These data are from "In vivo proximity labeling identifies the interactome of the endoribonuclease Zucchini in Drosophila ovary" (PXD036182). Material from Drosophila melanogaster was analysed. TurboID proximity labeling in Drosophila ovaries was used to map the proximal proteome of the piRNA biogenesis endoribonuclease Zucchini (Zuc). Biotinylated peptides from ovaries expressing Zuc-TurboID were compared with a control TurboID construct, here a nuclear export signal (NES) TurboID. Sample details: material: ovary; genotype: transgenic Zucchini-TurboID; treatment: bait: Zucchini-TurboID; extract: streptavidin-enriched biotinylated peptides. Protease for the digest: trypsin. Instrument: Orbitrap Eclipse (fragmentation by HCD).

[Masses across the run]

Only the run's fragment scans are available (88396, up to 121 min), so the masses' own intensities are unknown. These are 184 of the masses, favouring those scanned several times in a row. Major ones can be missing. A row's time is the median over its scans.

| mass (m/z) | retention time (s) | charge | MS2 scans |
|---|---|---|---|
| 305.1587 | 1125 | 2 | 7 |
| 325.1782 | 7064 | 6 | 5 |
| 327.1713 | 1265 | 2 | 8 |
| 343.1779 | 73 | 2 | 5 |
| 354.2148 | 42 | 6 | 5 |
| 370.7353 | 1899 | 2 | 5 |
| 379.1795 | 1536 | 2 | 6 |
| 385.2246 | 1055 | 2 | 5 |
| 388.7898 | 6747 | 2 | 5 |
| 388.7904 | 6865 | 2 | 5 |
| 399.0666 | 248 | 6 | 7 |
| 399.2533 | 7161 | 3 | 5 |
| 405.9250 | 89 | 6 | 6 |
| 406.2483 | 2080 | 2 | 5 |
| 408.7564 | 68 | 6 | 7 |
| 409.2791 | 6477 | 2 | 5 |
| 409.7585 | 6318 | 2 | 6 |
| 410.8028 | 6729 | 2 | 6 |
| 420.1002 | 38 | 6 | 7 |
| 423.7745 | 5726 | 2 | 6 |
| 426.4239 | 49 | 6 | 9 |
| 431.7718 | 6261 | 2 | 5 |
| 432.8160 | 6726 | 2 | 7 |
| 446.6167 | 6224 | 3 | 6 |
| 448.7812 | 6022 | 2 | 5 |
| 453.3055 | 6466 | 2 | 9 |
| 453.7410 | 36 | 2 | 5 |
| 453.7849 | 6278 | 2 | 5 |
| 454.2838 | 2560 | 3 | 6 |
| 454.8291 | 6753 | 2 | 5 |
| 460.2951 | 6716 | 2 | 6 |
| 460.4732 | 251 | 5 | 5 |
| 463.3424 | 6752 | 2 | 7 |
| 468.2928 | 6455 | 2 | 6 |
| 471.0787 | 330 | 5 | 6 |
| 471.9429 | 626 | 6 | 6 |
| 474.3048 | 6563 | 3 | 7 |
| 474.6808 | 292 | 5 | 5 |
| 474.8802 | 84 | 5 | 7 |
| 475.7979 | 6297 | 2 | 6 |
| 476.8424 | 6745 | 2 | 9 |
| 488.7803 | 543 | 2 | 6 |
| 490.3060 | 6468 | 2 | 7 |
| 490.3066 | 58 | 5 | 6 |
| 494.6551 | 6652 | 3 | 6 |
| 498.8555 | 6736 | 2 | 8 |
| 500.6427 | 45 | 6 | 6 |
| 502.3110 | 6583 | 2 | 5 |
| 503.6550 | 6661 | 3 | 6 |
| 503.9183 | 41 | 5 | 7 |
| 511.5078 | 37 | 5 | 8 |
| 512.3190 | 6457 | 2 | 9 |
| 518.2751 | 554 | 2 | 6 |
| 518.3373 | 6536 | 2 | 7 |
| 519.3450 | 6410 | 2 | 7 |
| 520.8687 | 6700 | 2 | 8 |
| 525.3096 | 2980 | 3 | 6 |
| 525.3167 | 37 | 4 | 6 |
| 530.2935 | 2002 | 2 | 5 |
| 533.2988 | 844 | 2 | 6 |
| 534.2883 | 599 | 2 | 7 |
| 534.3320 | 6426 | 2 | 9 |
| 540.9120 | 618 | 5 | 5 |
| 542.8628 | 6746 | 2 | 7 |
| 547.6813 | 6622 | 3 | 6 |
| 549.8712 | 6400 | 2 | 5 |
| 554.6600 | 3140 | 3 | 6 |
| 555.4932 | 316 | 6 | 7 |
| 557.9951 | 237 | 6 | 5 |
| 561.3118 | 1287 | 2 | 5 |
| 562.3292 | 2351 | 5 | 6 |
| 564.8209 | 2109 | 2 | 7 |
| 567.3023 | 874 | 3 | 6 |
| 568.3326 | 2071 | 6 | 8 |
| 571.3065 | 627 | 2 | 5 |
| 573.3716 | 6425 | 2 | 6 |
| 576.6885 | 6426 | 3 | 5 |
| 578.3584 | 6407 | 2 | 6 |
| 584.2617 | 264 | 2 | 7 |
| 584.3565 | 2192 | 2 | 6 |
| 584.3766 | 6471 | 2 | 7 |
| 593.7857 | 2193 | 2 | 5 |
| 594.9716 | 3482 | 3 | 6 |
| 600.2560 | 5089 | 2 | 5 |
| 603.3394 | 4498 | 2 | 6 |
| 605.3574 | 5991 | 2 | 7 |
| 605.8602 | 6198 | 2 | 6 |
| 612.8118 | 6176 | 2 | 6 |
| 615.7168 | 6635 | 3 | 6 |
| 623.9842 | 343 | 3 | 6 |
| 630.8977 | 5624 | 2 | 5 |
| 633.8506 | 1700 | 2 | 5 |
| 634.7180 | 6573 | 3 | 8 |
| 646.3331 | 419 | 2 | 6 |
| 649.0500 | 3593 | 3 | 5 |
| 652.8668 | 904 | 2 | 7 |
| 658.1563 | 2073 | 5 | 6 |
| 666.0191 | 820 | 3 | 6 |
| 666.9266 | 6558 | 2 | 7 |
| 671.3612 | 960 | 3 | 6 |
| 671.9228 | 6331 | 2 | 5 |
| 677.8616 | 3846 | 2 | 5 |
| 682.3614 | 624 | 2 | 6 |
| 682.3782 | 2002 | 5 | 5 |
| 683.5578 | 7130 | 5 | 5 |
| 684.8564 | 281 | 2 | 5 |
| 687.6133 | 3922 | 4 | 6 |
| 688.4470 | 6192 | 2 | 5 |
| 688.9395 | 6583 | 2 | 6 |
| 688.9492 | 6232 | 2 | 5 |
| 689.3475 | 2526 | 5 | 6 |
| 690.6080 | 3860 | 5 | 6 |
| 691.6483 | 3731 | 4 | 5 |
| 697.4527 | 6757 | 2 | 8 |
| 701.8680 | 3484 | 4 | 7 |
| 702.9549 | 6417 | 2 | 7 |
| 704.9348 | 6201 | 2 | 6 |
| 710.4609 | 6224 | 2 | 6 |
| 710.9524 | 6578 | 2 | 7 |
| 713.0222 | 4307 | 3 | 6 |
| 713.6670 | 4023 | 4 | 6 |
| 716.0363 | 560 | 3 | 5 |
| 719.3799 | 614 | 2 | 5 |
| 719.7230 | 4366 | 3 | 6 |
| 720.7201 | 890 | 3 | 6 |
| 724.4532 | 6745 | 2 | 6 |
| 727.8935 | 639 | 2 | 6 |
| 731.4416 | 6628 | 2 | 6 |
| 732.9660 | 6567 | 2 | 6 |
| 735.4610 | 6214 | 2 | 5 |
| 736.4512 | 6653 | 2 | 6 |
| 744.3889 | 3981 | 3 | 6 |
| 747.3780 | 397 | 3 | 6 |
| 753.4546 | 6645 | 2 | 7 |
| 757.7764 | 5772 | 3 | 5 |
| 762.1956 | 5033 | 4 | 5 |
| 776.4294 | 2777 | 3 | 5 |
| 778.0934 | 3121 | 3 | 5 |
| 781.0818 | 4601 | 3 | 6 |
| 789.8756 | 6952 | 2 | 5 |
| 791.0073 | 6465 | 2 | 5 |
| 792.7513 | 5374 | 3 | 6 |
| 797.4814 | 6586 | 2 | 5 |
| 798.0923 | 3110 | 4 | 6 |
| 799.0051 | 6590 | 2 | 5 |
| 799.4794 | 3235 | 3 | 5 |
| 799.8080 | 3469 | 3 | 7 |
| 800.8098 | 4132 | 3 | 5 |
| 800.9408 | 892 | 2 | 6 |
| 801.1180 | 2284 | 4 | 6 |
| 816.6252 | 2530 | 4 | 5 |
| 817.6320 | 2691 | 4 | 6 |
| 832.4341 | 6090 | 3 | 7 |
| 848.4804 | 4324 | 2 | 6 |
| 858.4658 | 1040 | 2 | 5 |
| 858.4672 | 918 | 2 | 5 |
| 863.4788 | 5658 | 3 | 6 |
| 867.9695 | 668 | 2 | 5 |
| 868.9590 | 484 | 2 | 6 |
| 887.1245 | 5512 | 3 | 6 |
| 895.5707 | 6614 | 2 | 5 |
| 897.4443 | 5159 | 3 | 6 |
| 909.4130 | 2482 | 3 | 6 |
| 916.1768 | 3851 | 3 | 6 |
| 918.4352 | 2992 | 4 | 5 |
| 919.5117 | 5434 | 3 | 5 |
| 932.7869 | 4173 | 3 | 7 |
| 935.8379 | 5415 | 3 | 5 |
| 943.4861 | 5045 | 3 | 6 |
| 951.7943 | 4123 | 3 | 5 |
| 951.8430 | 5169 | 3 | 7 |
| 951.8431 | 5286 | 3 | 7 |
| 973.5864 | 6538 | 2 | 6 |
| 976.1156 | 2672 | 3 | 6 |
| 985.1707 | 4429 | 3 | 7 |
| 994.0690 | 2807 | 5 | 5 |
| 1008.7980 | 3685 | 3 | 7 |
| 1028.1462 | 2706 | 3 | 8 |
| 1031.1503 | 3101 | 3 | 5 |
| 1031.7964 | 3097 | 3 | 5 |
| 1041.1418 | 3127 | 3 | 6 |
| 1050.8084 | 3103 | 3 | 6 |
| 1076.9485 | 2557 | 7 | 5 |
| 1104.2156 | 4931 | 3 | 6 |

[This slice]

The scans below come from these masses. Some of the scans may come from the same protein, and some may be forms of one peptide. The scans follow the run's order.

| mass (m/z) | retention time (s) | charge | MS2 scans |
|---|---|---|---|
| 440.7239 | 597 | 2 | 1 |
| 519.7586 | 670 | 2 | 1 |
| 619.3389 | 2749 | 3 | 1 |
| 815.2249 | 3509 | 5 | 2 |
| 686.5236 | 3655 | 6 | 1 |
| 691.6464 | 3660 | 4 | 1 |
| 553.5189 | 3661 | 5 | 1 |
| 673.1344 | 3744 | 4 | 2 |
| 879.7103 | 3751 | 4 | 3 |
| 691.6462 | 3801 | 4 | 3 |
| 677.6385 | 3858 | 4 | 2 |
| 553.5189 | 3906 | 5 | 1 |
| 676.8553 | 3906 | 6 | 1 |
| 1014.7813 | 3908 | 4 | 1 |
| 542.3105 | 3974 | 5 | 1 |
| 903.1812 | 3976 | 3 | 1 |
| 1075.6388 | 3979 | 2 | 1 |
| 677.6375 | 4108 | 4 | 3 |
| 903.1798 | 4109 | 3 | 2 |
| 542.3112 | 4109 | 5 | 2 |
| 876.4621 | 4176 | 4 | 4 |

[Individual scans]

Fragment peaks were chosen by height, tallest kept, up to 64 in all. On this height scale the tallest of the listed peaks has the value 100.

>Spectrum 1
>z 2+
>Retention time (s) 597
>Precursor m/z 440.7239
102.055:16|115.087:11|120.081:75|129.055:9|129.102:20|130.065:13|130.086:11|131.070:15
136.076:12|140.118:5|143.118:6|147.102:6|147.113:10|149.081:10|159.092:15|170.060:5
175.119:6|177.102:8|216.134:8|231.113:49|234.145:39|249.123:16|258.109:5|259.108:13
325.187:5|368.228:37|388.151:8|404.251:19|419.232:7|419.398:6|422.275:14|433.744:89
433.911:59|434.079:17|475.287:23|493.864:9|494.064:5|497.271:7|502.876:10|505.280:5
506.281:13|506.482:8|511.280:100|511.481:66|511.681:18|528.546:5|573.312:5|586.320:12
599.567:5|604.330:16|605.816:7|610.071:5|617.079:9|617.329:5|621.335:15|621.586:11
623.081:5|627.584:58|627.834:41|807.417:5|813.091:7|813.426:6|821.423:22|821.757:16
Proposed sequence: EFEAGISK
Probability: 99%
Source protein: Elongation factor 1-alpha 1 (eEF1alpha1, P08736) (or a close relative)
Labelled peaks: 102.055 a1; 120.081 F immonium; 129.102 y1-H2O; 130.086 y1-NH3; 147.113 y1; 216.134 y2-H2O; 234.145 y2; 249.123 a2; 258.109 internal-EAG; 259.108 b2-H2O; 388.151 b3-H2O; 404.251 y4; 475.287 y5; 586.320 y6-H2O; 604.330 y6

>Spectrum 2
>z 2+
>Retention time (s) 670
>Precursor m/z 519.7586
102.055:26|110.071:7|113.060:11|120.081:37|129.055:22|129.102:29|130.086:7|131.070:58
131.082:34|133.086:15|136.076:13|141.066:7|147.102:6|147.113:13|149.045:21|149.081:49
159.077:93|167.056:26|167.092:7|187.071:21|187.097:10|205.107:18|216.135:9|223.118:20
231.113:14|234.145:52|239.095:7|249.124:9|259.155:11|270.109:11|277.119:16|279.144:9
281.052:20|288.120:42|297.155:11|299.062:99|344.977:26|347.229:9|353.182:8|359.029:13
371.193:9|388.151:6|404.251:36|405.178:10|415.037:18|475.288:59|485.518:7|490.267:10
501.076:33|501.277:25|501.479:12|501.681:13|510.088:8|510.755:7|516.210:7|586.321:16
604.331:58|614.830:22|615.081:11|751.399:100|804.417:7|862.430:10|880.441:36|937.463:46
Against scan 1, this peptide measures about 158.07 Da heavier. Recurring here: scan 1's y1, y2, y4, y5 and y6.
Proposed sequence: TGEFEAGISK
Probability: 99%
Source protein: Elongation factor 1-alpha 1 (eEF1alpha1, P08736) (or a close relative)
Labelled peaks: 102.055 E immonium; 120.081 F immonium; 129.102 y1-H2O; 130.086 y1-NH3; 131.082 a2; 141.066 b2-H2O; 147.113 y1; 159.077 b2; 187.071 internal-GE; 216.135 y2-H2O; 234.145 y2; 249.124 internal-EF-CO; 270.109 b3-H2O; 277.119 internal-EF; 288.120 b3; 347.229 y3; 371.193 internal-EAGI; 404.251 y4; 405.178 internal-FEAG; 475.288 y5; 510.755 precursor-H2O++; 586.321 y6-H2O; 604.331 y6; 751.399 y7; 862.430 y8-H2O; 880.441 y8; 937.463 y9

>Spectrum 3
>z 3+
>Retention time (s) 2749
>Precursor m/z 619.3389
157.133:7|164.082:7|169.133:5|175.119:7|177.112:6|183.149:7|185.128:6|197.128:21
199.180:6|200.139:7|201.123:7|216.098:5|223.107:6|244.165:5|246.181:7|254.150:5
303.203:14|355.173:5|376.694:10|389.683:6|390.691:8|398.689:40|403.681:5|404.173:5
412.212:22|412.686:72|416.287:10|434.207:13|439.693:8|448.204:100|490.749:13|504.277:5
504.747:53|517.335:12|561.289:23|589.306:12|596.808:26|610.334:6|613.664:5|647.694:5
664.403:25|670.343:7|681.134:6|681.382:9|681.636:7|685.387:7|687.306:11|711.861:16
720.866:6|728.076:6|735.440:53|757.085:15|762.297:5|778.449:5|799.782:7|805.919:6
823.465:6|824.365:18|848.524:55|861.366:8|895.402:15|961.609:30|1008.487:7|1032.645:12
Proposed sequence: N(deam)GQTREHALLAFTLGVK
Probability: 80%
Competing matches: NGQ(deam)TREHALLAFTLGVK, probability 15%
The fragments leave the site open.
Source protein: Elongation factor 1-alpha 1 (eEF1alpha1, P08736) (or a close relative)
Labelled peaks, assuming the first: 157.133 internal-AL-CO; 185.128 internal-AL; 246.181 y2; 303.203 y3; 403.681 b7-H2O++; 404.173 b7-NH3++; 412.686 b7++; 416.287 y4; 439.693 b8-NH3++; 448.204 b8++; 504.747 b9++; 517.335 y5; 561.289 b10++; 596.808 b11++; 613.664 precursor-NH3+++; 664.403 y6; 670.343 b12++; 687.306 b6; 711.861 b13-H2O++; 720.866 b13++; 735.440 y7; 778.449 y14++; 805.919 b15++; 824.365 b7; 848.524 y8; 895.402 b8; 961.609 y9; 1008.487 b9; 1032.645 y10

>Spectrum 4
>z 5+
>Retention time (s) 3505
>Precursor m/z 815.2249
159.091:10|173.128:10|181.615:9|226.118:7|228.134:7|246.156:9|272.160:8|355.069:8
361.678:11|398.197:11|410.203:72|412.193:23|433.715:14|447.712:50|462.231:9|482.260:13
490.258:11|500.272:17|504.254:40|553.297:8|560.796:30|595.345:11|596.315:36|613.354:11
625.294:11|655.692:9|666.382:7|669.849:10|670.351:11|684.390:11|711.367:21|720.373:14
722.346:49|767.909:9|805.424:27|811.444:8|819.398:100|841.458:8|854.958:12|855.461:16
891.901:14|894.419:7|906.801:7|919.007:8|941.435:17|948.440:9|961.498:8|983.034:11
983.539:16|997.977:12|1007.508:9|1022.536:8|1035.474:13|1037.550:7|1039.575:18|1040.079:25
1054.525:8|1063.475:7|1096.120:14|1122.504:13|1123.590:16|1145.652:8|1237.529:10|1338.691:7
Proposed sequence: NGQTREHALLAFTLGVKQLIVGVNKM(ox)DSSEPPYSEAR
Probability: 99%
Source protein: Elongation factor 1-alpha 1 (eEF1alpha1, P08736)
Labelled peaks: 246.156 y2; 272.160 internal-TLG; 361.678 y6++; 410.203 y7++; 412.193 b7++; 447.712 b8++; 462.231 y4; 504.254 b9++; 560.796 b10++; 596.315 b11++; 625.294 y5; 655.692 b18+++; 669.849 b12++; 670.351 b12++ 13C; 711.367 b13-H2O++; 720.373 b13++; 722.346 y6; 767.909 b14-H2O++; 805.424 b15++; 819.398 y7; 854.958 b16++; 855.461 b16++ 13C; 891.901 y16++; 894.419 b8; 919.007 b17++; 941.435 y17++; 948.440 y8; 983.034 b18++; 983.539 b18++ 13C; 997.977 y18++; 1007.508 b9; 1022.536 y28+++; 1035.474 y9; 1039.575 b19++; 1040.079 b19++ 13C; 1054.525 y19++; 1096.120 b20++; 1122.504 y10; 1145.652 b21++; 1237.529 y11; 1338.691 b12

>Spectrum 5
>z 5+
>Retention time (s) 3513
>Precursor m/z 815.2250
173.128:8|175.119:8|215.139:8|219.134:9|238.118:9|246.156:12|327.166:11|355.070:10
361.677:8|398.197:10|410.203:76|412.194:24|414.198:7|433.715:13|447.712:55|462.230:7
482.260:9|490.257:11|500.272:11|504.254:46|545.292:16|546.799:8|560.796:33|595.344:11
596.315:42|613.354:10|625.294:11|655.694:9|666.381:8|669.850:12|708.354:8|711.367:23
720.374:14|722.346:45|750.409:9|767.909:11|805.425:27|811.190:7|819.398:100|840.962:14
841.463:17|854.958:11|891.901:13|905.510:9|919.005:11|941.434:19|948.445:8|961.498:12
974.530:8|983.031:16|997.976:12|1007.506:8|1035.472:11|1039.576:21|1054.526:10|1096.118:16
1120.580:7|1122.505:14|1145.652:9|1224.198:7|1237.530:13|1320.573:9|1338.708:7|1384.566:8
The same precursor as scan 4 and at about the same time. Recurring here: that scan's y8, y9, y10, y11, y16++, y17++, y18++ and y19++.
Proposed sequence: NGQTREHALLAFTLGVKQLIVGVNKM(ox)DSSEPPYSEAR
Probability: 99%
Source protein: Elongation factor 1-alpha 1 (eEF1alpha1, P08736)
Labelled peaks: 175.119 y1; 215.139 internal-TL; 246.156 y2; 361.677 y6++; 410.203 y7++; 412.194 b7++; 447.712 b8++; 462.230 y4; 504.254 b9++; 560.796 b10++; 596.315 b11++; 625.294 y5; 655.694 b18+++; 669.850 b12++; 711.367 b13-H2O++; 720.374 b13++; 722.346 y6; 767.909 b14-H2O++; 805.425 b15++; 819.398 y7; 854.958 b16++; 891.901 y16++; 919.005 b17++; 941.434 y17++; 948.445 y8; 974.530 b18-NH3++; 983.031 b18++; 997.976 y18++; 1007.506 b9; 1035.472 y9; 1039.576 b19++; 1054.526 y19++; 1096.118 b20++; 1120.580 b10; 1122.505 y10; 1145.652 b21++; 1237.530 y11; 1320.573 y12-CH4SO; 1384.566 y12

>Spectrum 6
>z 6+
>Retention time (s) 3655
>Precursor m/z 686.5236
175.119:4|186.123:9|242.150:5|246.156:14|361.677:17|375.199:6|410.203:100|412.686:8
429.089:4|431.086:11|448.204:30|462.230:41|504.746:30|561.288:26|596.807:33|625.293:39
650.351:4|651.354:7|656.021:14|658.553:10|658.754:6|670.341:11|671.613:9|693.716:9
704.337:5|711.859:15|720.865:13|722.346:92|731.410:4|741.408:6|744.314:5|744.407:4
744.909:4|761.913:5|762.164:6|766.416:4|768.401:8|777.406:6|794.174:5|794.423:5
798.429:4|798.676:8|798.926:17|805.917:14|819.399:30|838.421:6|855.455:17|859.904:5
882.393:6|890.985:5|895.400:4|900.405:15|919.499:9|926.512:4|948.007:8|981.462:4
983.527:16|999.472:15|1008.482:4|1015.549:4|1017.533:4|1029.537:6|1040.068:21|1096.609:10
Compared with scan 5, this peptide measures about 42.01 Da heavier. The peaks in common include scan 5's y1, y2, y4, y5, y6, y6++, y7 and y7++.
Proposed sequence: (ac)-NGQTREHALLAFTLGVKQLIVGVNKM(ox)DSSEPPYSEAR
Probability: 60%
Competing matches: another sequence or form, probability 40%
Source protein: Elongation factor 1-alpha 1 (eEF1alpha1, P08736), if the peptide is right
Labelled peaks: 175.119 y1; 246.156 y2; 361.677 y6++; 375.199 y3; 410.203 y7++; 462.230 y4; 625.293 y5; 704.337 y6-H2O; 722.346 y6; 819.399 y7

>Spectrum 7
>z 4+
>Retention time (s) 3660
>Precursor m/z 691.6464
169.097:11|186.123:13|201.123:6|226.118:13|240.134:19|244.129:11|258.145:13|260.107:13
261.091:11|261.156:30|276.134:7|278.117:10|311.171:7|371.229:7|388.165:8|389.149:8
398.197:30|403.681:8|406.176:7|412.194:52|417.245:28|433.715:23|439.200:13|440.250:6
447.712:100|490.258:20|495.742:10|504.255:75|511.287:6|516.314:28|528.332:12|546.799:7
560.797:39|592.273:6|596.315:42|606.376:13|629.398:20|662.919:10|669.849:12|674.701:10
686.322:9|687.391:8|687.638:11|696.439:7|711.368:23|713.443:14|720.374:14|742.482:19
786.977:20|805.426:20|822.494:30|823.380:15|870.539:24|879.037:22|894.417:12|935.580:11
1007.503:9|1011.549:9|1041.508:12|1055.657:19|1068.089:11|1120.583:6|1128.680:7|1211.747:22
Relative to scan 4, the neutral mass is about 1308.53 Da lighter. Shared peaks include that scan's b8++, b9, b9++, b10++, b11++, b12++, b13++ and b15++.
Proposed sequence: NGQTREHALLAFTLGVK(cam)QLIVGVNK
Probability: 75%
Competing matches: another sequence or form, probability 25%
Source protein: Elongation factor 1-alpha 1 (eEF1alpha1, P08736) (or a close relative), if the peptide is right
Labelled peaks: 244.129 y2-NH3; 261.156 y2; 371.229 internal-TLGV; 403.681 b7-NH3++; 412.194 b7++; 417.245 y4; 439.200 b8-NH3++; 447.712 b8++; 495.742 b9-NH3++; 504.255 b9++; 516.314 y5; 528.332 y9++; 560.797 b10++; 596.315 b11++; 606.376 y11++; 629.398 y6; 662.919 y12++; 669.849 b12++; 674.701 b18+++; 686.322 b6; 687.391 precursor-NH3++++; 687.638 precursor-NH3++++ 13C; 711.368 b13-H2O++; 713.443 y13++; 720.374 b13++; 742.482 y7; 786.977 y14++; 805.426 b15++; 822.494 y15++; 823.380 b7; 870.539 y8; 879.037 y16++; 894.417 b8; 935.580 y17++; 1007.503 b9; 1011.549 b18++; 1055.657 y9; 1068.089 b19++; 1120.583 b10; 1211.747 y11

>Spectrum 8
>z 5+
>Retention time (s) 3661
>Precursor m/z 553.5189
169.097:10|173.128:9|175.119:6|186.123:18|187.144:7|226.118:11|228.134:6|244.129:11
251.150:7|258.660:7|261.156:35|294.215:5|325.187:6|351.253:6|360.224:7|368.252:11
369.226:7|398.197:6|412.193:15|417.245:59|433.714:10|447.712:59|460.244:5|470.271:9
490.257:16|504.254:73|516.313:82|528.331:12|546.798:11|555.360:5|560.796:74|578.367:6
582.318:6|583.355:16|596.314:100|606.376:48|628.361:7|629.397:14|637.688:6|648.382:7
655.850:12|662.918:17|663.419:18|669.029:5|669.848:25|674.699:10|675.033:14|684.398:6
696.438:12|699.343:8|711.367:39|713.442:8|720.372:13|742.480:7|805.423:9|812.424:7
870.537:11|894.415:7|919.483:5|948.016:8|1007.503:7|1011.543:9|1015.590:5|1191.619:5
Compared with scan 4, this peptide measures about 1308.53 Da lighter. Recurring here: scan 4's b8++, b9, b9++, b10++, b11++, b12++, b13++ and b15++.
Proposed sequence: NGQTREHALLAFTLGVK(cam)QLIVGVNK
Probability: 75%
Competing matches: another sequence or form, probability 25%
Source protein: Elongation factor 1-alpha 1 (eEF1alpha1, P08736) (or a close relative), if the peptide is right
Labelled peaks: 244.129 y2-NH3; 258.660 y5++; 261.156 y2; 360.224 y3; 412.193 b7++; 417.245 y4; 447.712 b8++; 470.271 internal-GVK(cam)Q; 504.254 b9++; 516.313 y5; 528.331 y9++; 560.796 b10++; 596.314 b11++; 606.376 y11++; 629.397 y6; 662.918 y12++; 663.419 y12++ 13C; 669.848 b12++; 674.699 b18+++; 675.033 b18+++ 13C; 711.367 b13-H2O++; 713.442 y13++; 720.372 b13++; 742.480 y7; 805.423 b15++; 870.537 y8; 894.415 b8; 1007.503 b9; 1011.543 b18++; 1191.619 b11

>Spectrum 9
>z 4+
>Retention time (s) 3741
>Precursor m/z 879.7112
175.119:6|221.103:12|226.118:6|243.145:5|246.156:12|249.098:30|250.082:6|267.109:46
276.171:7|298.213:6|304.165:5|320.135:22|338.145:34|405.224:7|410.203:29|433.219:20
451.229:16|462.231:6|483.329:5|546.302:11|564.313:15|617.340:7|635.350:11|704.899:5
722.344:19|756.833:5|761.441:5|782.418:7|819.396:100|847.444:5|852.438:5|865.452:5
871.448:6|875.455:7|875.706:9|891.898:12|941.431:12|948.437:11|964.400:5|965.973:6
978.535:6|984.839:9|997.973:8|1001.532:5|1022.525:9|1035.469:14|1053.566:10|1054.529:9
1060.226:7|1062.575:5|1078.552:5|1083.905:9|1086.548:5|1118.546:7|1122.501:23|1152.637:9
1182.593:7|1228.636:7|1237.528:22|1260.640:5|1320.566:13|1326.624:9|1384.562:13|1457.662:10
Against scan 4, the neutral mass is about 556.27 Da lighter. The peaks in common include that scan's y8, y9, y10, y11, y16++, y17++, y18++ and y28+++. Moved by the same mass, divided by the ion's charge: scan 4's b8 to 338.145 (b3 here), b9 to 451.229 (b4 here), b9++ to 226.118 (b4++ here), b12 to 782.418 (b7 here), b18++ to 704.899 (b13++ here).
Proposed sequence: EHALLAFTLGVKQLIVGVNKM(ox)DSSEPPYSEAR
Probability: 99%
Source protein: Elongation factor 1-alpha 1 (eEF1alpha1, P08736)
Labelled peaks: 175.119 y1; 226.118 b4++; 243.145 internal-NK; 246.156 y2; 249.098 b2-H2O; 267.109 b2; 298.213 internal-ALL; 320.135 b3-H2O; 338.145 b3; 410.203 y7++; 433.219 b4-H2O; 451.229 b4; 462.231 y4; 483.329 internal-KQLI; 546.302 b5-H2O; 564.313 b5; 617.340 b6-H2O; 635.350 b6; 704.899 b13++; 722.344 y6; 756.833 y13++; 761.441 b14++; 782.418 b7; 819.396 y7; 847.444 y31++++; 865.452 b8-H2O; 875.455 precursor-NH3++++; 875.706 precursor-NH3++++ 13C; 891.898 y16++; 941.431 y17++; 948.437 y8; 965.973 y18-CH4SO++; 978.535 b9-H2O; 984.839 y27+++; 997.973 y18++; 1022.525 y28+++; 1035.469 y9; 1053.566 b10; 1060.226 y29+++; 1083.905 y30+++; 1086.548 y20-CH4SO++; 1118.546 y20++; 1122.501 y10; 1152.637 b11; 1182.593 y21++; 1228.636 y23-CH4SO++; 1237.528 y11; 1260.640 y23++; 1320.566 y12-CH4SO; 1384.562 y12

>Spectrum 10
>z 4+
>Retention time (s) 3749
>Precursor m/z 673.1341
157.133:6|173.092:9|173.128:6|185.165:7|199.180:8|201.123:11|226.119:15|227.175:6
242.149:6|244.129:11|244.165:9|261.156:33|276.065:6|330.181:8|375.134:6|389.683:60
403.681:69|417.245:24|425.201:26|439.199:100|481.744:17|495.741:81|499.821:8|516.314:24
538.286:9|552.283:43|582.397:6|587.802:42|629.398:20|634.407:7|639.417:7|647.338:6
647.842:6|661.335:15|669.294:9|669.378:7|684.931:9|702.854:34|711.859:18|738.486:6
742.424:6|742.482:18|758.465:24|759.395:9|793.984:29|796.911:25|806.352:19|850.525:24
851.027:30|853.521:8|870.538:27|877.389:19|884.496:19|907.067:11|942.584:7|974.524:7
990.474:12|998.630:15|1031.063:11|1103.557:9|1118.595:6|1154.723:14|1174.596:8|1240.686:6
Proposed sequence: N(-nh3)GQTREHALLAFTLGVKQLIVGVNK
Probability: 45%
Competing matches: NGQ(-nh3)TREHALLAFTLGVKQLIVGVNK, probability 25%; another sequence or form, probability 30%
The fragments leave the site open.
Source protein: Elongation factor 1-alpha 1 (eEF1alpha1, P08736) (or a close relative), if the peptide is right
Labelled peaks, assuming the first: 199.180 internal-LL-CO; 227.175 internal-LL; 242.149 internal-QL; 244.129 y2-NH3; 261.156 y2; 403.681 b7++; 417.245 y4; 439.199 b8++; 495.741 b9++; 499.821 y9++; 516.314 y5; 552.283 b10++; 587.802 b11++; 629.398 y6; 634.407 y12++; 661.335 b12++; 669.294 b6; 684.931 y13++; 702.854 b13-H2O++; 711.859 b13++; 742.482 y7; 758.465 y14++; 759.395 b14-H2O++; 793.984 y15++; 796.911 b15++; 806.352 b7; 850.525 y16++; 851.027 y16++ 13C; 853.521 y8-NH3; 870.538 y8; 877.389 b8; 907.067 y17++; 942.584 y18++; 974.524 b18++; 990.474 b9; 998.630 y9; 1031.063 b19++; 1103.557 b10; 1154.723 y11; 1174.596 b11

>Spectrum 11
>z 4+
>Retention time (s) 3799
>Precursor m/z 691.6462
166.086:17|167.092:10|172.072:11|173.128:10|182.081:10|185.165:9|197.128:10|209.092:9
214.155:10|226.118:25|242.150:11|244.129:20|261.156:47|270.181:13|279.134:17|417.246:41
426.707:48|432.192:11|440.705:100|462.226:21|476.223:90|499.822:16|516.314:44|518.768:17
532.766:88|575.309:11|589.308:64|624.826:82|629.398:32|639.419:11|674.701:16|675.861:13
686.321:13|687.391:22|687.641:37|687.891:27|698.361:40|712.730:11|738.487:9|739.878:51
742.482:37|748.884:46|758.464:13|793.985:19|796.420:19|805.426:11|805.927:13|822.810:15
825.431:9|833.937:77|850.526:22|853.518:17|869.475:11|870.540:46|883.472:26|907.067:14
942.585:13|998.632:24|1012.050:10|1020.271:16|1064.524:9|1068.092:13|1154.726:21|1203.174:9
Proposed sequence: NGQTREH(cam)ALLAFTLGVKQLIVGVNK
Probability: 85%
Competing matches: another sequence or form, probability 15%
Source protein: Elongation factor 1-alpha 1 (eEF1alpha1, P08736) (or a close relative)
Labelled peaks: 172.072 b2; 214.155 internal-QL-CO; 242.150 internal-QL; 244.129 y2-NH3; 261.156 y2; 270.181 internal-LGV; 417.246 y4; 432.192 b7-NH3++; 440.705 b7++; 476.223 b8++; 499.822 y9++; 516.314 y5; 532.766 b9++; 589.308 b10++; 624.826 b11++; 629.398 y6; 674.701 b18+++; 686.321 b6; 687.391 precursor-NH3++++; 687.641 precursor-NH3++++ 13C; 687.891 precursor-NH3++++ 13C2; 698.361 b12++; 739.878 b13-H2O++; 742.482 y7; 748.884 b13++; 758.464 y14++; 793.985 y15++; 796.420 b14-H2O++; 805.426 b14++; 805.927 b14++ 13C; 825.431 b15-NH3++; 833.937 b15++; 850.526 y16++; 853.518 y8-NH3; 870.540 y8; 883.472 b16++; 907.067 y17++; 942.585 y18++; 998.632 y9; 1064.524 b9; 1068.092 b19++; 1154.726 y11

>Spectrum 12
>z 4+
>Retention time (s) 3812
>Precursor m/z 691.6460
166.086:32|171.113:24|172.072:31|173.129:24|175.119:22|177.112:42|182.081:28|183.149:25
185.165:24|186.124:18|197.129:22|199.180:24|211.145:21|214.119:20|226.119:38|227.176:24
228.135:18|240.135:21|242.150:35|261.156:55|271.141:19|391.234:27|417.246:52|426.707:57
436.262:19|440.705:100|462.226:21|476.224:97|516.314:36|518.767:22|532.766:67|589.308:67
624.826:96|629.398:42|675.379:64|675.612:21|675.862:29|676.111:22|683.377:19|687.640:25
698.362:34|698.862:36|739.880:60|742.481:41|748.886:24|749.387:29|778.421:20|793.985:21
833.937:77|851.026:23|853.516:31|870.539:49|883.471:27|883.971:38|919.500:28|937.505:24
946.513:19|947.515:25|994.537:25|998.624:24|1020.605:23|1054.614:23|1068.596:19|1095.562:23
Same precursor as scan 11 and at about the same time. Shared peaks include that scan's b16++, y2, y4, y5, y6, y7, y8 and y15++.
Proposed sequence: NGQTREH(cam)ALLAFTLGVKQLIVGVNK
Probability: 60%
Competing matches: NGQTRE(cam)HALLAFTLGVKQLIVGVNK, probability 5%; another sequence or form, probability 35%
The fragments leave the site open.
Source protein: Elongation factor 1-alpha 1 (eEF1alpha1, P08736) (or a close relative), if the peptide is right
Labelled peaks, assuming the first: 171.113 internal-LG; 172.072 b2; 186.124 internal-VN-CO; 199.180 internal-LL-CO; 214.119 internal-VN; 227.176 internal-LL; 242.150 internal-QL; 261.156 y2; 271.141 internal-GVN; 417.246 y4; 440.705 b7++; 476.224 b8++; 516.314 y5; 532.766 b9++; 589.308 b10++; 624.826 b11++; 629.398 y6; 698.362 b12++; 698.862 b12++ 13C; 739.880 b13-H2O++; 742.481 y7; 748.886 b13++; 749.387 b13++ 13C; 793.985 y15++; 833.937 b15++; 853.516 y8-NH3; 870.539 y8; 883.471 b16++; 883.971 b16++ 13C; 947.515 b17++

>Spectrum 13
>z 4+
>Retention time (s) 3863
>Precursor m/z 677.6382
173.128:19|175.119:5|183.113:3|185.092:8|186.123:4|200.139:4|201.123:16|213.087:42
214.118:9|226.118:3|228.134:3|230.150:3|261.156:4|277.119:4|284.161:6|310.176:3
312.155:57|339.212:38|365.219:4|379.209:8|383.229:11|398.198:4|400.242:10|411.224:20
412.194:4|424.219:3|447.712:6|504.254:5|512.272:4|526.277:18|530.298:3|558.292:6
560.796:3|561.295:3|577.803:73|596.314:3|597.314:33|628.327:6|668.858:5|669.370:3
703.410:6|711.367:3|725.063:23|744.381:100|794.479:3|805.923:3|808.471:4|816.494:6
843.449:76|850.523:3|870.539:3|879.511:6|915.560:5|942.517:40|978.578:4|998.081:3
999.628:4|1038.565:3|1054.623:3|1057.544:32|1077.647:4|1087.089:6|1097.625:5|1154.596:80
Proposed sequence: unassigned

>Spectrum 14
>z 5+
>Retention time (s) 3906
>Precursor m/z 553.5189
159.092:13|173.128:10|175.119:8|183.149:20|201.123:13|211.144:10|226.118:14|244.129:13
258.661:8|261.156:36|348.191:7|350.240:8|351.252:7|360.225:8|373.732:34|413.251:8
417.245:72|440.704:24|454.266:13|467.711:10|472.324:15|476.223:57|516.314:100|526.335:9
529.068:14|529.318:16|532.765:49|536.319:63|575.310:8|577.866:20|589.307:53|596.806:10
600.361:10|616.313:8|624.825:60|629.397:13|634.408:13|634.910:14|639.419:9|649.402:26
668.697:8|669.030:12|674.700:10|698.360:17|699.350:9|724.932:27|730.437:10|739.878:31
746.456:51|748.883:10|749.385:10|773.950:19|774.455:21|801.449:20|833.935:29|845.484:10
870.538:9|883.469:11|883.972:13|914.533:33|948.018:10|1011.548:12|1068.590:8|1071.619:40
Proposed sequence: NGQTREH(cam)ALLAFTLGVKQLIVGVNK
Probability: 30%
Competing matches: (cam)-NGQTREHALLAFTLGVKQLIVGVNK, probability 25%; another sequence or form, probability 45%
The fragments leave the site open.
Source protein: Elongation factor 1-alpha 1 (eEF1alpha1, P08736) (or a close relative), if the peptide is right
Labelled peaks, assuming the first: 244.129 y2-NH3; 258.661 y5++; 261.156 y2; 360.225 y3; 413.251 internal-GVKQ; 417.245 y4; 440.704 b7++; 467.711 b8-NH3++; 476.223 b8++; 516.314 y5; 532.765 b9++; 577.866 y11++; 589.307 b10++; 616.313 b11-NH3++; 624.825 b11++; 629.397 y6; 634.408 y12++; 634.910 y12++ 13C; 674.700 b18+++; 698.360 b12++; 739.878 b13-H2O++; 748.883 b13++; 749.385 b13++ 13C; 833.935 b15++; 870.538 y8; 883.469 b16++; 883.972 b16++ 13C; 1011.548 b18++

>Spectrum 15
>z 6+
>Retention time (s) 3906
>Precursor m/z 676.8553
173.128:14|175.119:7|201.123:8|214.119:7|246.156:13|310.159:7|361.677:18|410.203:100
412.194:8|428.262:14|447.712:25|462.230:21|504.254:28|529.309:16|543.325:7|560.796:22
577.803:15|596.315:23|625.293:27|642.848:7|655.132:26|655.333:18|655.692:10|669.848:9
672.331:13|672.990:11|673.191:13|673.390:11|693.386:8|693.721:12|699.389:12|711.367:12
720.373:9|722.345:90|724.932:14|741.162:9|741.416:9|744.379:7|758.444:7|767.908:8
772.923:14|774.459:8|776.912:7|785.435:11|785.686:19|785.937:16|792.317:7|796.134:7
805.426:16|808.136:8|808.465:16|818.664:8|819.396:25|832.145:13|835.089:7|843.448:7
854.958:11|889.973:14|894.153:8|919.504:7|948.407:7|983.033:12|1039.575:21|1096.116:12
Relative to scan 4, this peptide measures about 16.00 Da lighter. Recurring here: that scan's b20++, y2, y4, y5, y6, y6++, y7 and y7++.
Proposed sequence: NGQTREHALLAFTLGVKQLIVGVNKMDSSEPPYSEAR
Probability: 99%
Source protein: Elongation factor 1-alpha 1 (eEF1alpha1, P08736)
Labelled peaks: 175.119 y1; 214.119 internal-VN; 246.156 y2; 361.677 y6++; 410.203 y7++; 412.194 b7++; 447.712 b8++; 462.230 y4; 504.254 b9++; 560.796 b10++; 596.315 b11++; 625.293 y5; 655.692 b18+++; 669.848 b12++; 693.386 b19+++; 693.721 b19+++ 13C; 711.367 b13-H2O++; 720.373 b13++; 722.345 y6; 767.908 b14-H2O++; 776.912 b14++; 805.426 b15++; 819.396 y7; 854.958 b16++; 983.033 b18++; 1039.575 b19++; 1096.116 b20++

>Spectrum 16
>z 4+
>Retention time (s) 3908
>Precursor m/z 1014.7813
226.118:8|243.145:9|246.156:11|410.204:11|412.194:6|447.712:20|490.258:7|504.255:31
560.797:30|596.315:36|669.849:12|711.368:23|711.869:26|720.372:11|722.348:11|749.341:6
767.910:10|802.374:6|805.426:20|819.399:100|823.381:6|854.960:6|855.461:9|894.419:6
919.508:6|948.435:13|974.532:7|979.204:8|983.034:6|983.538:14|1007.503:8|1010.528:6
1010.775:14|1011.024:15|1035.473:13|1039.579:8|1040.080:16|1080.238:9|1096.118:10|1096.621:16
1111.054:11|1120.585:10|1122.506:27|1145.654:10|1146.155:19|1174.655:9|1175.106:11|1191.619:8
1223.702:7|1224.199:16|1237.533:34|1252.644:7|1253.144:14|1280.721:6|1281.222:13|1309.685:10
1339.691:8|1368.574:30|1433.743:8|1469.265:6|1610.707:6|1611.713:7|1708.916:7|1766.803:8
Same neutral mass as scan 15, in a different charge state and at about the same time. The peaks in common include that scan's b16++, b18++, b19++, b20++, y2, y6, y7 and y7++.
Proposed sequence: NGQTREHALLAFTLGVKQLIVGVNKMDSSEPPYSEAR
Probability: 99%
Source protein: Elongation factor 1-alpha 1 (eEF1alpha1, P08736)
Labelled peaks: 243.145 internal-NK; 246.156 y2; 410.204 y7++; 412.194 b7++; 447.712 b8++; 504.255 b9++; 560.797 b10++; 596.315 b11++; 669.849 b12++; 711.368 b13-H2O++; 711.869 b13-H2O++ 13C; 720.372 b13++; 722.348 y6; 767.910 b14-H2O++; 802.374 y7-NH3; 805.426 b15++; 819.399 y7; 823.381 b7; 854.960 b16++; 855.461 b16++ 13C; 894.419 b8; 948.435 y8; 974.532 b18-NH3++; 983.034 b18++; 1007.503 b9; 1010.528 precursor-NH3++++; 1010.775 precursor-NH3++++ 13C; 1011.024 precursor-NH3++++ 13C2; 1035.473 y9; 1039.579 b19++; 1040.080 b19++ 13C; 1096.118 b20++; 1096.621 b20++ 13C; 1120.585 b10; 1122.506 y10; 1145.654 b21++; 1146.155 b21++ 13C; 1191.619 b11; 1223.702 b23++; 1224.199 b23++ 13C; 1237.533 y11; 1252.644 y23++; 1253.144 y23++ 13C; 1280.721 b24++; 1281.222 b24++ 13C; 1368.574 y12; 1610.707 y14; 1611.713 y14 13C; 1708.916 b16; 1766.803 y16

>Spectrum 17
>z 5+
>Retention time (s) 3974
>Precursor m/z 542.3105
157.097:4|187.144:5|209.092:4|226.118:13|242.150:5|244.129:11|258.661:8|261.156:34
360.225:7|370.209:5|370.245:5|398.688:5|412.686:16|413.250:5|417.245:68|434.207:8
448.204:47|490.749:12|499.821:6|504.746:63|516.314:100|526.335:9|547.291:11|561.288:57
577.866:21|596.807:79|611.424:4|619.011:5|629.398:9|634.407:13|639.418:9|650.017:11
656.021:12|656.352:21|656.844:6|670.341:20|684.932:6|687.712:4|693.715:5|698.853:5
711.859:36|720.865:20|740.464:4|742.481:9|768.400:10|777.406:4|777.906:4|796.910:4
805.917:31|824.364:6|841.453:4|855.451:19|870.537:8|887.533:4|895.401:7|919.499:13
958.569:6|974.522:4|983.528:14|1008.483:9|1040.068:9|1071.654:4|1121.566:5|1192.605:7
Against scan 11, this peptide measures about 56.04 Da lighter. Recurring here: that scan's y2, y4, y5, y6, y7, y8 and y9++. Moved by the same mass, divided by the ion's charge: that scan's b7++ to 412.686, b8++ to 448.204, b9 to 1008.483, b9++ to 504.746, b10++ to 561.288.
Proposed sequence: N(deam)GQTREHALLAFTLGVKQLIVGVNK
Probability: 90%
Competing matches: NGQ(deam)TREHALLAFTLGVKQLIVGVNK, probability 5%
The fragments leave the site open.
Source protein: Elongation factor 1-alpha 1 (eEF1alpha1, P08736) (or a close relative)
Labelled peaks, assuming the first: 157.097 internal-GV; 242.150 internal-QL; 244.129 y2-NH3; 258.661 y5++; 261.156 y2; 360.225 y3; 370.209 internal-VGVN; 370.245 internal-KQL; 412.686 b7++; 413.250 internal-GVKQ; 417.245 y4; 448.204 b8++; 499.821 y9++; 504.746 b9++; 516.314 y5; 561.288 b10++; 577.866 y11++; 596.807 b11++; 629.398 y6; 634.407 y12++; 656.021 b18+++; 656.352 b18+++ 13C; 670.341 b12++; 684.932 y13++; 693.715 b19+++; 711.859 b13-H2O++; 720.865 b13++; 742.481 y7; 768.400 b14-H2O++; 777.406 b14++; 777.906 b14++ 13C; 796.910 b15-H2O++; 805.917 b15++; 824.364 b7; 855.451 b16++; 870.537 y8; 895.401 b8; 919.499 b17++; 974.522 b18-H2O++; 983.528 b18++; 1008.483 b9; 1040.068 b19++; 1121.566 b10; 1192.605 b11

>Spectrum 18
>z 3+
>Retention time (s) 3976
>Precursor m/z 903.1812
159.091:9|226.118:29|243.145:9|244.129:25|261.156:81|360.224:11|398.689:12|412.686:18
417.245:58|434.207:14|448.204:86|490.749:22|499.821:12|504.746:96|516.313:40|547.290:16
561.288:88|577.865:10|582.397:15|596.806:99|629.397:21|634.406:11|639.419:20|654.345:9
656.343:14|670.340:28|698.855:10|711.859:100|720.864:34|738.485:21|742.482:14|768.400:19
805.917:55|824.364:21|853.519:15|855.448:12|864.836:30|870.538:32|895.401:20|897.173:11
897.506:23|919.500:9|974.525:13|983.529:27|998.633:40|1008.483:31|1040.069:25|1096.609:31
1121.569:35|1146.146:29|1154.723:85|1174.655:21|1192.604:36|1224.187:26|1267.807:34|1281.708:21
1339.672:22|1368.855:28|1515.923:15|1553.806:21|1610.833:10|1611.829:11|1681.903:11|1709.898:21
The same neutral mass as scan 17, at another charge and at about the same time. Shared peaks include scan 17's y4, y5, y6, y7, y8, y9++, y11++ and y12++.
Proposed sequence: N(deam)GQTREHALLAFTLGVKQLIVGVNK
Probability: 80%
Competing matches: NGQ(deam)TREHALLAFTLGVKQLIVGVNK, probability 10%
The fragments leave the site open.
Source protein: Elongation factor 1-alpha 1 (eEF1alpha1, P08736) (or a close relative)
Labelled peaks, assuming the first: 243.145 y2-H2O; 244.129 y2-NH3; 261.156 y2; 360.224 y3; 412.686 b7++; 417.245 y4; 448.204 b8++; 499.821 y9++; 504.746 b9++; 516.313 y5; 561.288 b10++; 577.865 y11++; 596.806 b11++; 629.397 y6; 634.406 y12++; 670.340 b12++; 711.859 b13-H2O++; 720.864 b13++; 742.482 y7; 768.400 b14-H2O++; 805.917 b15++; 824.364 b7; 853.519 y8-NH3; 855.448 b16++; 864.836 y24+++; 870.538 y8; 895.401 b8; 897.173 precursor-H2O+++; 897.506 precursor-NH3+++; 919.500 b17++; 974.525 b18-H2O++; 983.529 b18++; 998.633 y9; 1008.483 b9; 1040.069 b19++; 1096.609 b20++; 1121.569 b10; 1146.146 b21++; 1154.723 y11; 1174.655 b22++; 1192.604 b11; 1224.187 b23++; 1267.807 y12; 1339.672 b12; 1368.855 y13; 1515.923 y14; 1553.806 b14; 1610.833 b15; 1611.829 b15 13C; 1681.903 a16; 1709.898 b16

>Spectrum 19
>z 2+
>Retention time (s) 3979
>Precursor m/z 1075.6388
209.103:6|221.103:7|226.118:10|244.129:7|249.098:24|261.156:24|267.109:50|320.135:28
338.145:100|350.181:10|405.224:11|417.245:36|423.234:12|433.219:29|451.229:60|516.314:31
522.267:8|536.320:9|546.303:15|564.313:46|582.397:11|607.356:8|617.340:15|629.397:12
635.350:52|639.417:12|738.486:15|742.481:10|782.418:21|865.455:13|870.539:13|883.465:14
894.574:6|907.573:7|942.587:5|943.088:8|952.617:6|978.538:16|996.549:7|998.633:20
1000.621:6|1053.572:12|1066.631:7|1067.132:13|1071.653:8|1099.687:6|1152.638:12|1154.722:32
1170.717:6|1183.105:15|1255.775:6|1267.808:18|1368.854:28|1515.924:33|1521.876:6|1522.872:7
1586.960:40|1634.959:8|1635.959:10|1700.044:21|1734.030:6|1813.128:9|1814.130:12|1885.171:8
Against scan 11, the neutral mass is about 613.29 Da lighter. Shared peaks include that scan's y4, y5, y6, y7, y8, y9, y11 and y18++. Moved by the same mass: scan 11's b9 to 451.229 (b4 here).
Proposed sequence: EHALLAFTLGVKQLIVGVNK
Probability: 99%
Source protein: Elongation factor 1-alpha 1 (eEF1alpha1, P08736) (or a close relative)
Labelled peaks: 209.103 internal-HA; 244.129 y2-NH3; 249.098 b2-H2O; 261.156 y2; 267.109 b2; 320.135 b3-H2O; 338.145 b3; 417.245 y4; 423.234 a4; 433.219 b4-H2O; 451.229 b4; 516.314 y5; 536.320 a5; 546.303 b5-H2O; 564.313 b5; 607.356 a6; 617.340 b6-H2O; 629.397 y6; 635.350 b6; 742.481 y7; 782.418 b7; 865.455 b8-H2O; 870.539 y8; 883.465 b8; 942.587 y18++; 943.088 y18++ 13C; 978.538 b9-H2O; 996.549 b9; 998.633 y9; 1053.572 b10; 1066.631 precursor-H2O++; 1067.132 precursor-NH3++; 1152.638 b11; 1154.722 y11; 1267.808 y12; 1368.854 y13; 1515.924 y14; 1521.876 b14; 1522.872 b14 13C; 1586.960 y15; 1634.959 b15; 1635.959 b15 13C; 1700.044 y16; 1734.030 b16; 1813.128 y17; 1814.130 y17 13C

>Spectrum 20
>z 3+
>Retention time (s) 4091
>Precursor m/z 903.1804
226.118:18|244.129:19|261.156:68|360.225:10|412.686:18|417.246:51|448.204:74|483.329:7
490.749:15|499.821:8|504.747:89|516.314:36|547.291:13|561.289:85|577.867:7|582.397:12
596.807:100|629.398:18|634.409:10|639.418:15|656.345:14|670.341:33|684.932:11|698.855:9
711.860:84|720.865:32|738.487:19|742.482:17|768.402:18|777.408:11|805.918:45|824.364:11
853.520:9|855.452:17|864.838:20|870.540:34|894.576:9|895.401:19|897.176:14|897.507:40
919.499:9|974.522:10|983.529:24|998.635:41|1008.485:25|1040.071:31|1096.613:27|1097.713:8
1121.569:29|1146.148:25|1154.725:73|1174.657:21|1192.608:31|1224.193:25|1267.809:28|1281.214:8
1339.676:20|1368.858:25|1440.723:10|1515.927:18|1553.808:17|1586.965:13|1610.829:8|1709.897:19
Same neutral mass as scan 17, at another charge, but 2 min later. The peaks in common include that scan's y5, y6, y7, y8, y9++, y11++, y12++ and y13++.
Proposed sequence: N(deam)GQTREHALLAFTLGVKQLIVGVNK
Probability: 75%
Competing matches: NGQ(deam)TREHALLAFTLGVKQLIVGVNK, probability 15%
The fragments leave the site open.
Source protein: Elongation factor 1-alpha 1 (eEF1alpha1, P08736) (or a close relative)
Labelled peaks, assuming the first: 244.129 y2-NH3; 261.156 y2; 360.225 y3; 412.686 b7++; 417.246 y4; 448.204 b8++; 483.329 internal-KQLI; 499.821 y9++; 504.747 b9++; 516.314 y5; 561.289 b10++; 577.867 y11++; 596.807 b11++; 629.398 y6; 634.409 y12++; 670.341 b12++; 684.932 y13++; 711.860 b13-H2O++; 720.865 b13++; 742.482 y7; 768.402 b14-H2O++; 777.408 b14++; 805.918 b15++; 824.364 b7; 853.520 y8-NH3; 855.452 b16++; 864.838 y24+++; 870.540 y8; 895.401 b8; 897.176 precursor-H2O+++; 897.507 precursor-NH3+++; 919.499 b17++; 974.522 b18-H2O++; 983.529 b18++; 998.635 y9; 1008.485 b9; 1040.071 b19++; 1096.613 b20++; 1097.713 y10; 1121.569 b10; 1146.148 b21++; 1154.725 y11; 1174.657 b22++; 1192.608 b11; 1224.193 b23++; 1267.809 y12; 1281.214 b24++; 1339.676 b12; 1368.858 y13; 1440.723 b13; 1515.927 y14; 1553.808 b14; 1586.965 y15; 1610.829 b15; 1709.897 b16

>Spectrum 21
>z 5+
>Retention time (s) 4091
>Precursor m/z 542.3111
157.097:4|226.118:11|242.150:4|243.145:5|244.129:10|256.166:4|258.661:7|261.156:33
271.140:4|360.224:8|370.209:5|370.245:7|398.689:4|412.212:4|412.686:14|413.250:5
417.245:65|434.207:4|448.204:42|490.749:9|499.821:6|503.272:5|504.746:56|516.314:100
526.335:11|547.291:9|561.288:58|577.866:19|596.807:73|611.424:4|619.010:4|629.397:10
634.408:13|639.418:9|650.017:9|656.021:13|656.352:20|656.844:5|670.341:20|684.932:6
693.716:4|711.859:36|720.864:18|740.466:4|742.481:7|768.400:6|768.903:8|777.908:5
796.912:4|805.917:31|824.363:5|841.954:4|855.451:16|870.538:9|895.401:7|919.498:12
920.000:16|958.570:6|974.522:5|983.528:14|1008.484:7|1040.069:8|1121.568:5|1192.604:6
Same precursor as scan 17, but 2 min later. The peaks in common include that scan's y5++, y6, y7, y8, y9++, y11++, y12++ and y13++.
Proposed sequence: N(deam)GQTREHALLAFTLGVKQLIVGVNK
Probability: 90%
Source protein: Elongation factor 1-alpha 1 (eEF1alpha1, P08736) (or a close relative)
Labelled peaks: 157.097 internal-GV; 242.150 internal-QL; 243.145 y2-H2O; 244.129 y2-NH3; 256.166 internal-VGV; 258.661 y5++; 261.156 y2; 271.140 internal-GVN; 360.224 y3; 370.209 internal-VGVN; 370.245 internal-KQL; 412.686 b7++; 413.250 internal-GVKQ; 417.245 y4; 448.204 b8++; 499.821 y9++; 504.746 b9++; 516.314 y5; 561.288 b10++; 577.866 y11++; 596.807 b11++; 629.397 y6; 634.408 y12++; 656.021 b18+++; 656.352 b18+++ 13C; 670.341 b12++; 684.932 y13++; 693.716 b19+++; 711.859 b13-H2O++; 720.864 b13++; 742.481 y7; 768.400 b14-H2O++; 768.903 b14-H2O++ 13C; 796.912 b15-H2O++; 805.917 b15++; 824.363 b7; 855.451 b16++; 870.538 y8; 895.401 b8; 919.498 b17++; 920.000 b17++ 13C; 974.522 b18-H2O++; 983.528 b18++; 1008.484 b9; 1040.069 b19++; 1121.568 b10; 1192.604 b11

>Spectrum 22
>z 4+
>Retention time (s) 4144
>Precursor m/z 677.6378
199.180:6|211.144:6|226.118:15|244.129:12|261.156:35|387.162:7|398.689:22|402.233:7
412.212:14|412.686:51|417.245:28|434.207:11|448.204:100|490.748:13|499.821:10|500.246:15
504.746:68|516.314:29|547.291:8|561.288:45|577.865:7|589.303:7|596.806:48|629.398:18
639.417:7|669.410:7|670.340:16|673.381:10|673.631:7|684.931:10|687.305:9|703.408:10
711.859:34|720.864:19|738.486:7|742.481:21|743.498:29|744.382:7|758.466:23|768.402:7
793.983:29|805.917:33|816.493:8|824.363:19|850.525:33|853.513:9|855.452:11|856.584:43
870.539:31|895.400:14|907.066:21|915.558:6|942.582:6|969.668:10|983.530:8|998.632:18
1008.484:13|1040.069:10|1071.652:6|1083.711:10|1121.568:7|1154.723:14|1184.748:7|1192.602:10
Same neutral mass as scan 21, in a different charge state. Shared peaks include that scan's y4, y5, y6, y7, y8, y9++, y11++ and y13++.
Proposed sequence: N(deam)GQTREHALLAFTLGVKQLIVGVNK
Probability: 80%
Competing matches: NGQ(deam)TREHALLAFTLGVKQLIVGVNK, probability 15%
The fragments leave the site open.
Source protein: Elongation factor 1-alpha 1 (eEF1alpha1, P08736) (or a close relative)
Labelled peaks, assuming the first: 244.129 y2-NH3; 261.156 y2; 412.686 b7++; 417.245 y4; 448.204 b8++; 499.821 y9++; 504.746 b9++; 516.314 y5; 561.288 b10++; 577.865 y11++; 596.806 b11++; 629.398 y6; 670.340 b12++; 673.381 precursor-NH3++++; 673.631 precursor-NH3++++ 13C; 684.931 y13++; 687.305 b6; 711.859 b13-H2O++; 720.864 b13++; 742.481 y7; 758.466 y14++; 768.402 b14-H2O++; 793.983 y15++; 805.917 b15++; 824.363 b7; 850.525 y16++; 853.513 y8-NH3; 855.452 b16++; 870.539 y8; 895.400 b8; 907.066 y17++; 942.582 y18++; 983.530 b18++; 998.632 y9; 1008.484 b9; 1040.069 b19++; 1121.568 b10; 1154.723 y11; 1192.602 b11

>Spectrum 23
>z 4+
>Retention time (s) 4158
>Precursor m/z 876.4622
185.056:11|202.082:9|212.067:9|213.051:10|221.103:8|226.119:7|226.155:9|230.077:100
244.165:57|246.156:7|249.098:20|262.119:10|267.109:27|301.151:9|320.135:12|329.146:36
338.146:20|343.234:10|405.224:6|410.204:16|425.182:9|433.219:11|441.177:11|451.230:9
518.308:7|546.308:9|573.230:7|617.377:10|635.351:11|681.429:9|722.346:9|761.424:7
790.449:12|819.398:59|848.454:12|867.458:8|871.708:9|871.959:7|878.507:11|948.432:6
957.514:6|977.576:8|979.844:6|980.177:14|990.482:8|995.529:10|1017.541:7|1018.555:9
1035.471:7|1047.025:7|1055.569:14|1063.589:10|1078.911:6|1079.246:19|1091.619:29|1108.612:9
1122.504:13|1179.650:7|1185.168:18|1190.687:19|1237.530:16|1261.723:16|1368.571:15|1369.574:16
Proposed sequence: EHALLAFTLGVKQLIVGVN(deam)KMDSSEPPYSEAR selected as M+2
Probability: 55%
Competing matches: EHALLAFTLGVKQLIVGVNKMDSSEPPYSEAR selected as M+3, probability 30%; another sequence or form, probability 15%
The 1 Da shift has two readings: isotope or deamidation.
Source protein: Elongation factor 1-alpha 1 (eEF1alpha1, P08736)
Labelled peaks, assuming the first: 226.119 b4++; 246.156 y2; 249.098 b2-H2O; 267.109 b2; 320.135 b3-H2O; 338.146 b3; 410.204 y7++; 433.219 b4-H2O; 451.230 b4; 546.308 b5-H2O; 635.351 b6; 722.346 y6; 819.398 y7; 871.708 precursor-NH3++++; 871.959 precursor-NH3++++ 13C; 948.432 y8; 979.844 y27+++; 980.177 y27+++ 13C; 990.482 y18++; 1017.541 y28+++; 1035.471 y9; 1047.025 y19++; 1078.911 y30+++; 1079.246 y30+++ 13C; 1122.504 y10; 1237.530 y11; 1368.571 y12; 1369.574 y12 13C

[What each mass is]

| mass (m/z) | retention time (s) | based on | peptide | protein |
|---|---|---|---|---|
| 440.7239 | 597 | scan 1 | EFEAGISK | eEF1alpha1 (or a close relative) |
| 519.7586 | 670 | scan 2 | TGEFEAGISK | eEF1alpha1 (or a close relative) |
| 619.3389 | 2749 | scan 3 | N(deam)GQTREHALLAFTLGVK (site uncertain) | eEF1alpha1 (or a close relative) |
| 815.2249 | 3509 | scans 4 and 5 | NGQTREHALLAFTLGVKQLIVGVNKM(ox)DSSEPPYSEAR | eEF1alpha1 |
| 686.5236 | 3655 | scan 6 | (ac)-NGQTREHALLAFTLGVKQLIVGVNKM(ox)DSSEPPYSEAR (uncertain) | eEF1alpha1, if the peptide is right |
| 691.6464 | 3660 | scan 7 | NGQTREHALLAFTLGVK(cam)QLIVGVNK (uncertain) | eEF1alpha1 (or a close relative), if the peptide is right |
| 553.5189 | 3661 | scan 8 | NGQTREHALLAFTLGVK(cam)QLIVGVNK (uncertain) | eEF1alpha1 (or a close relative), if the peptide is right |
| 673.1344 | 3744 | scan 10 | N(-nh3)GQTREHALLAFTLGVKQLIVGVNK (only a guess) | eEF1alpha1 (or a close relative), if the peptide is right |
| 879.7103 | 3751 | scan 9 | EHALLAFTLGVKQLIVGVNKM(ox)DSSEPPYSEAR | eEF1alpha1 |
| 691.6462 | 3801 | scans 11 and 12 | NGQTREH(cam)ALLAFTLGVKQLIVGVNK | eEF1alpha1 (or a close relative) |
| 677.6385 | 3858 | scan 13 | no label | - |
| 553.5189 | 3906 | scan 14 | NGQTREH(cam)ALLAFTLGVKQLIVGVNK (only a guess) | eEF1alpha1 (or a close relative), if the peptide is right |
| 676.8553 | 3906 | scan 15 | NGQTREHALLAFTLGVKQLIVGVNKMDSSEPPYSEAR | eEF1alpha1 |
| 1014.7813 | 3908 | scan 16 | NGQTREHALLAFTLGVKQLIVGVNKMDSSEPPYSEAR | eEF1alpha1 |
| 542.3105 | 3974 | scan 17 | N(deam)GQTREHALLAFTLGVKQLIVGVNK (site uncertain) | eEF1alpha1 (or a close relative) |
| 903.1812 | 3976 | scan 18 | N(deam)GQTREHALLAFTLGVKQLIVGVNK (site uncertain) | eEF1alpha1 (or a close relative) |
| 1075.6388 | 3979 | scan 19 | EHALLAFTLGVKQLIVGVNK | eEF1alpha1 (or a close relative) |
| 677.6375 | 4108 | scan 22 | N(deam)GQTREHALLAFTLGVKQLIVGVNK (site uncertain) | eEF1alpha1 (or a close relative) |
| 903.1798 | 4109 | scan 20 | N(deam)GQTREHALLAFTLGVKQLIVGVNK (site uncertain) | eEF1alpha1 (or a close relative) |
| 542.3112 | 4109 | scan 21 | N(deam)GQTREHALLAFTLGVKQLIVGVNK | eEF1alpha1 (or a close relative) |
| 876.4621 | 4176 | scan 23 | EHALLAFTLGVKQLIVGVN(deam)KMDSSEPPYSEAR selected as M+2 (uncertain) | eEF1alpha1 |

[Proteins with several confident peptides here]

- Scans 1, 2, 3, 4, 5, 9, 11, 15, 16, 17, 18, 19, 20, 21, 22 and 23: 7 peptides of Elongation factor 1-alpha 1 (eEF1alpha1, P08736). These scans cover residues 120-166 of its 463 residues. 5 of the peptides could also come from a close relative. Scans 6, 7, 8, 10, 12 and 14 may belong here too.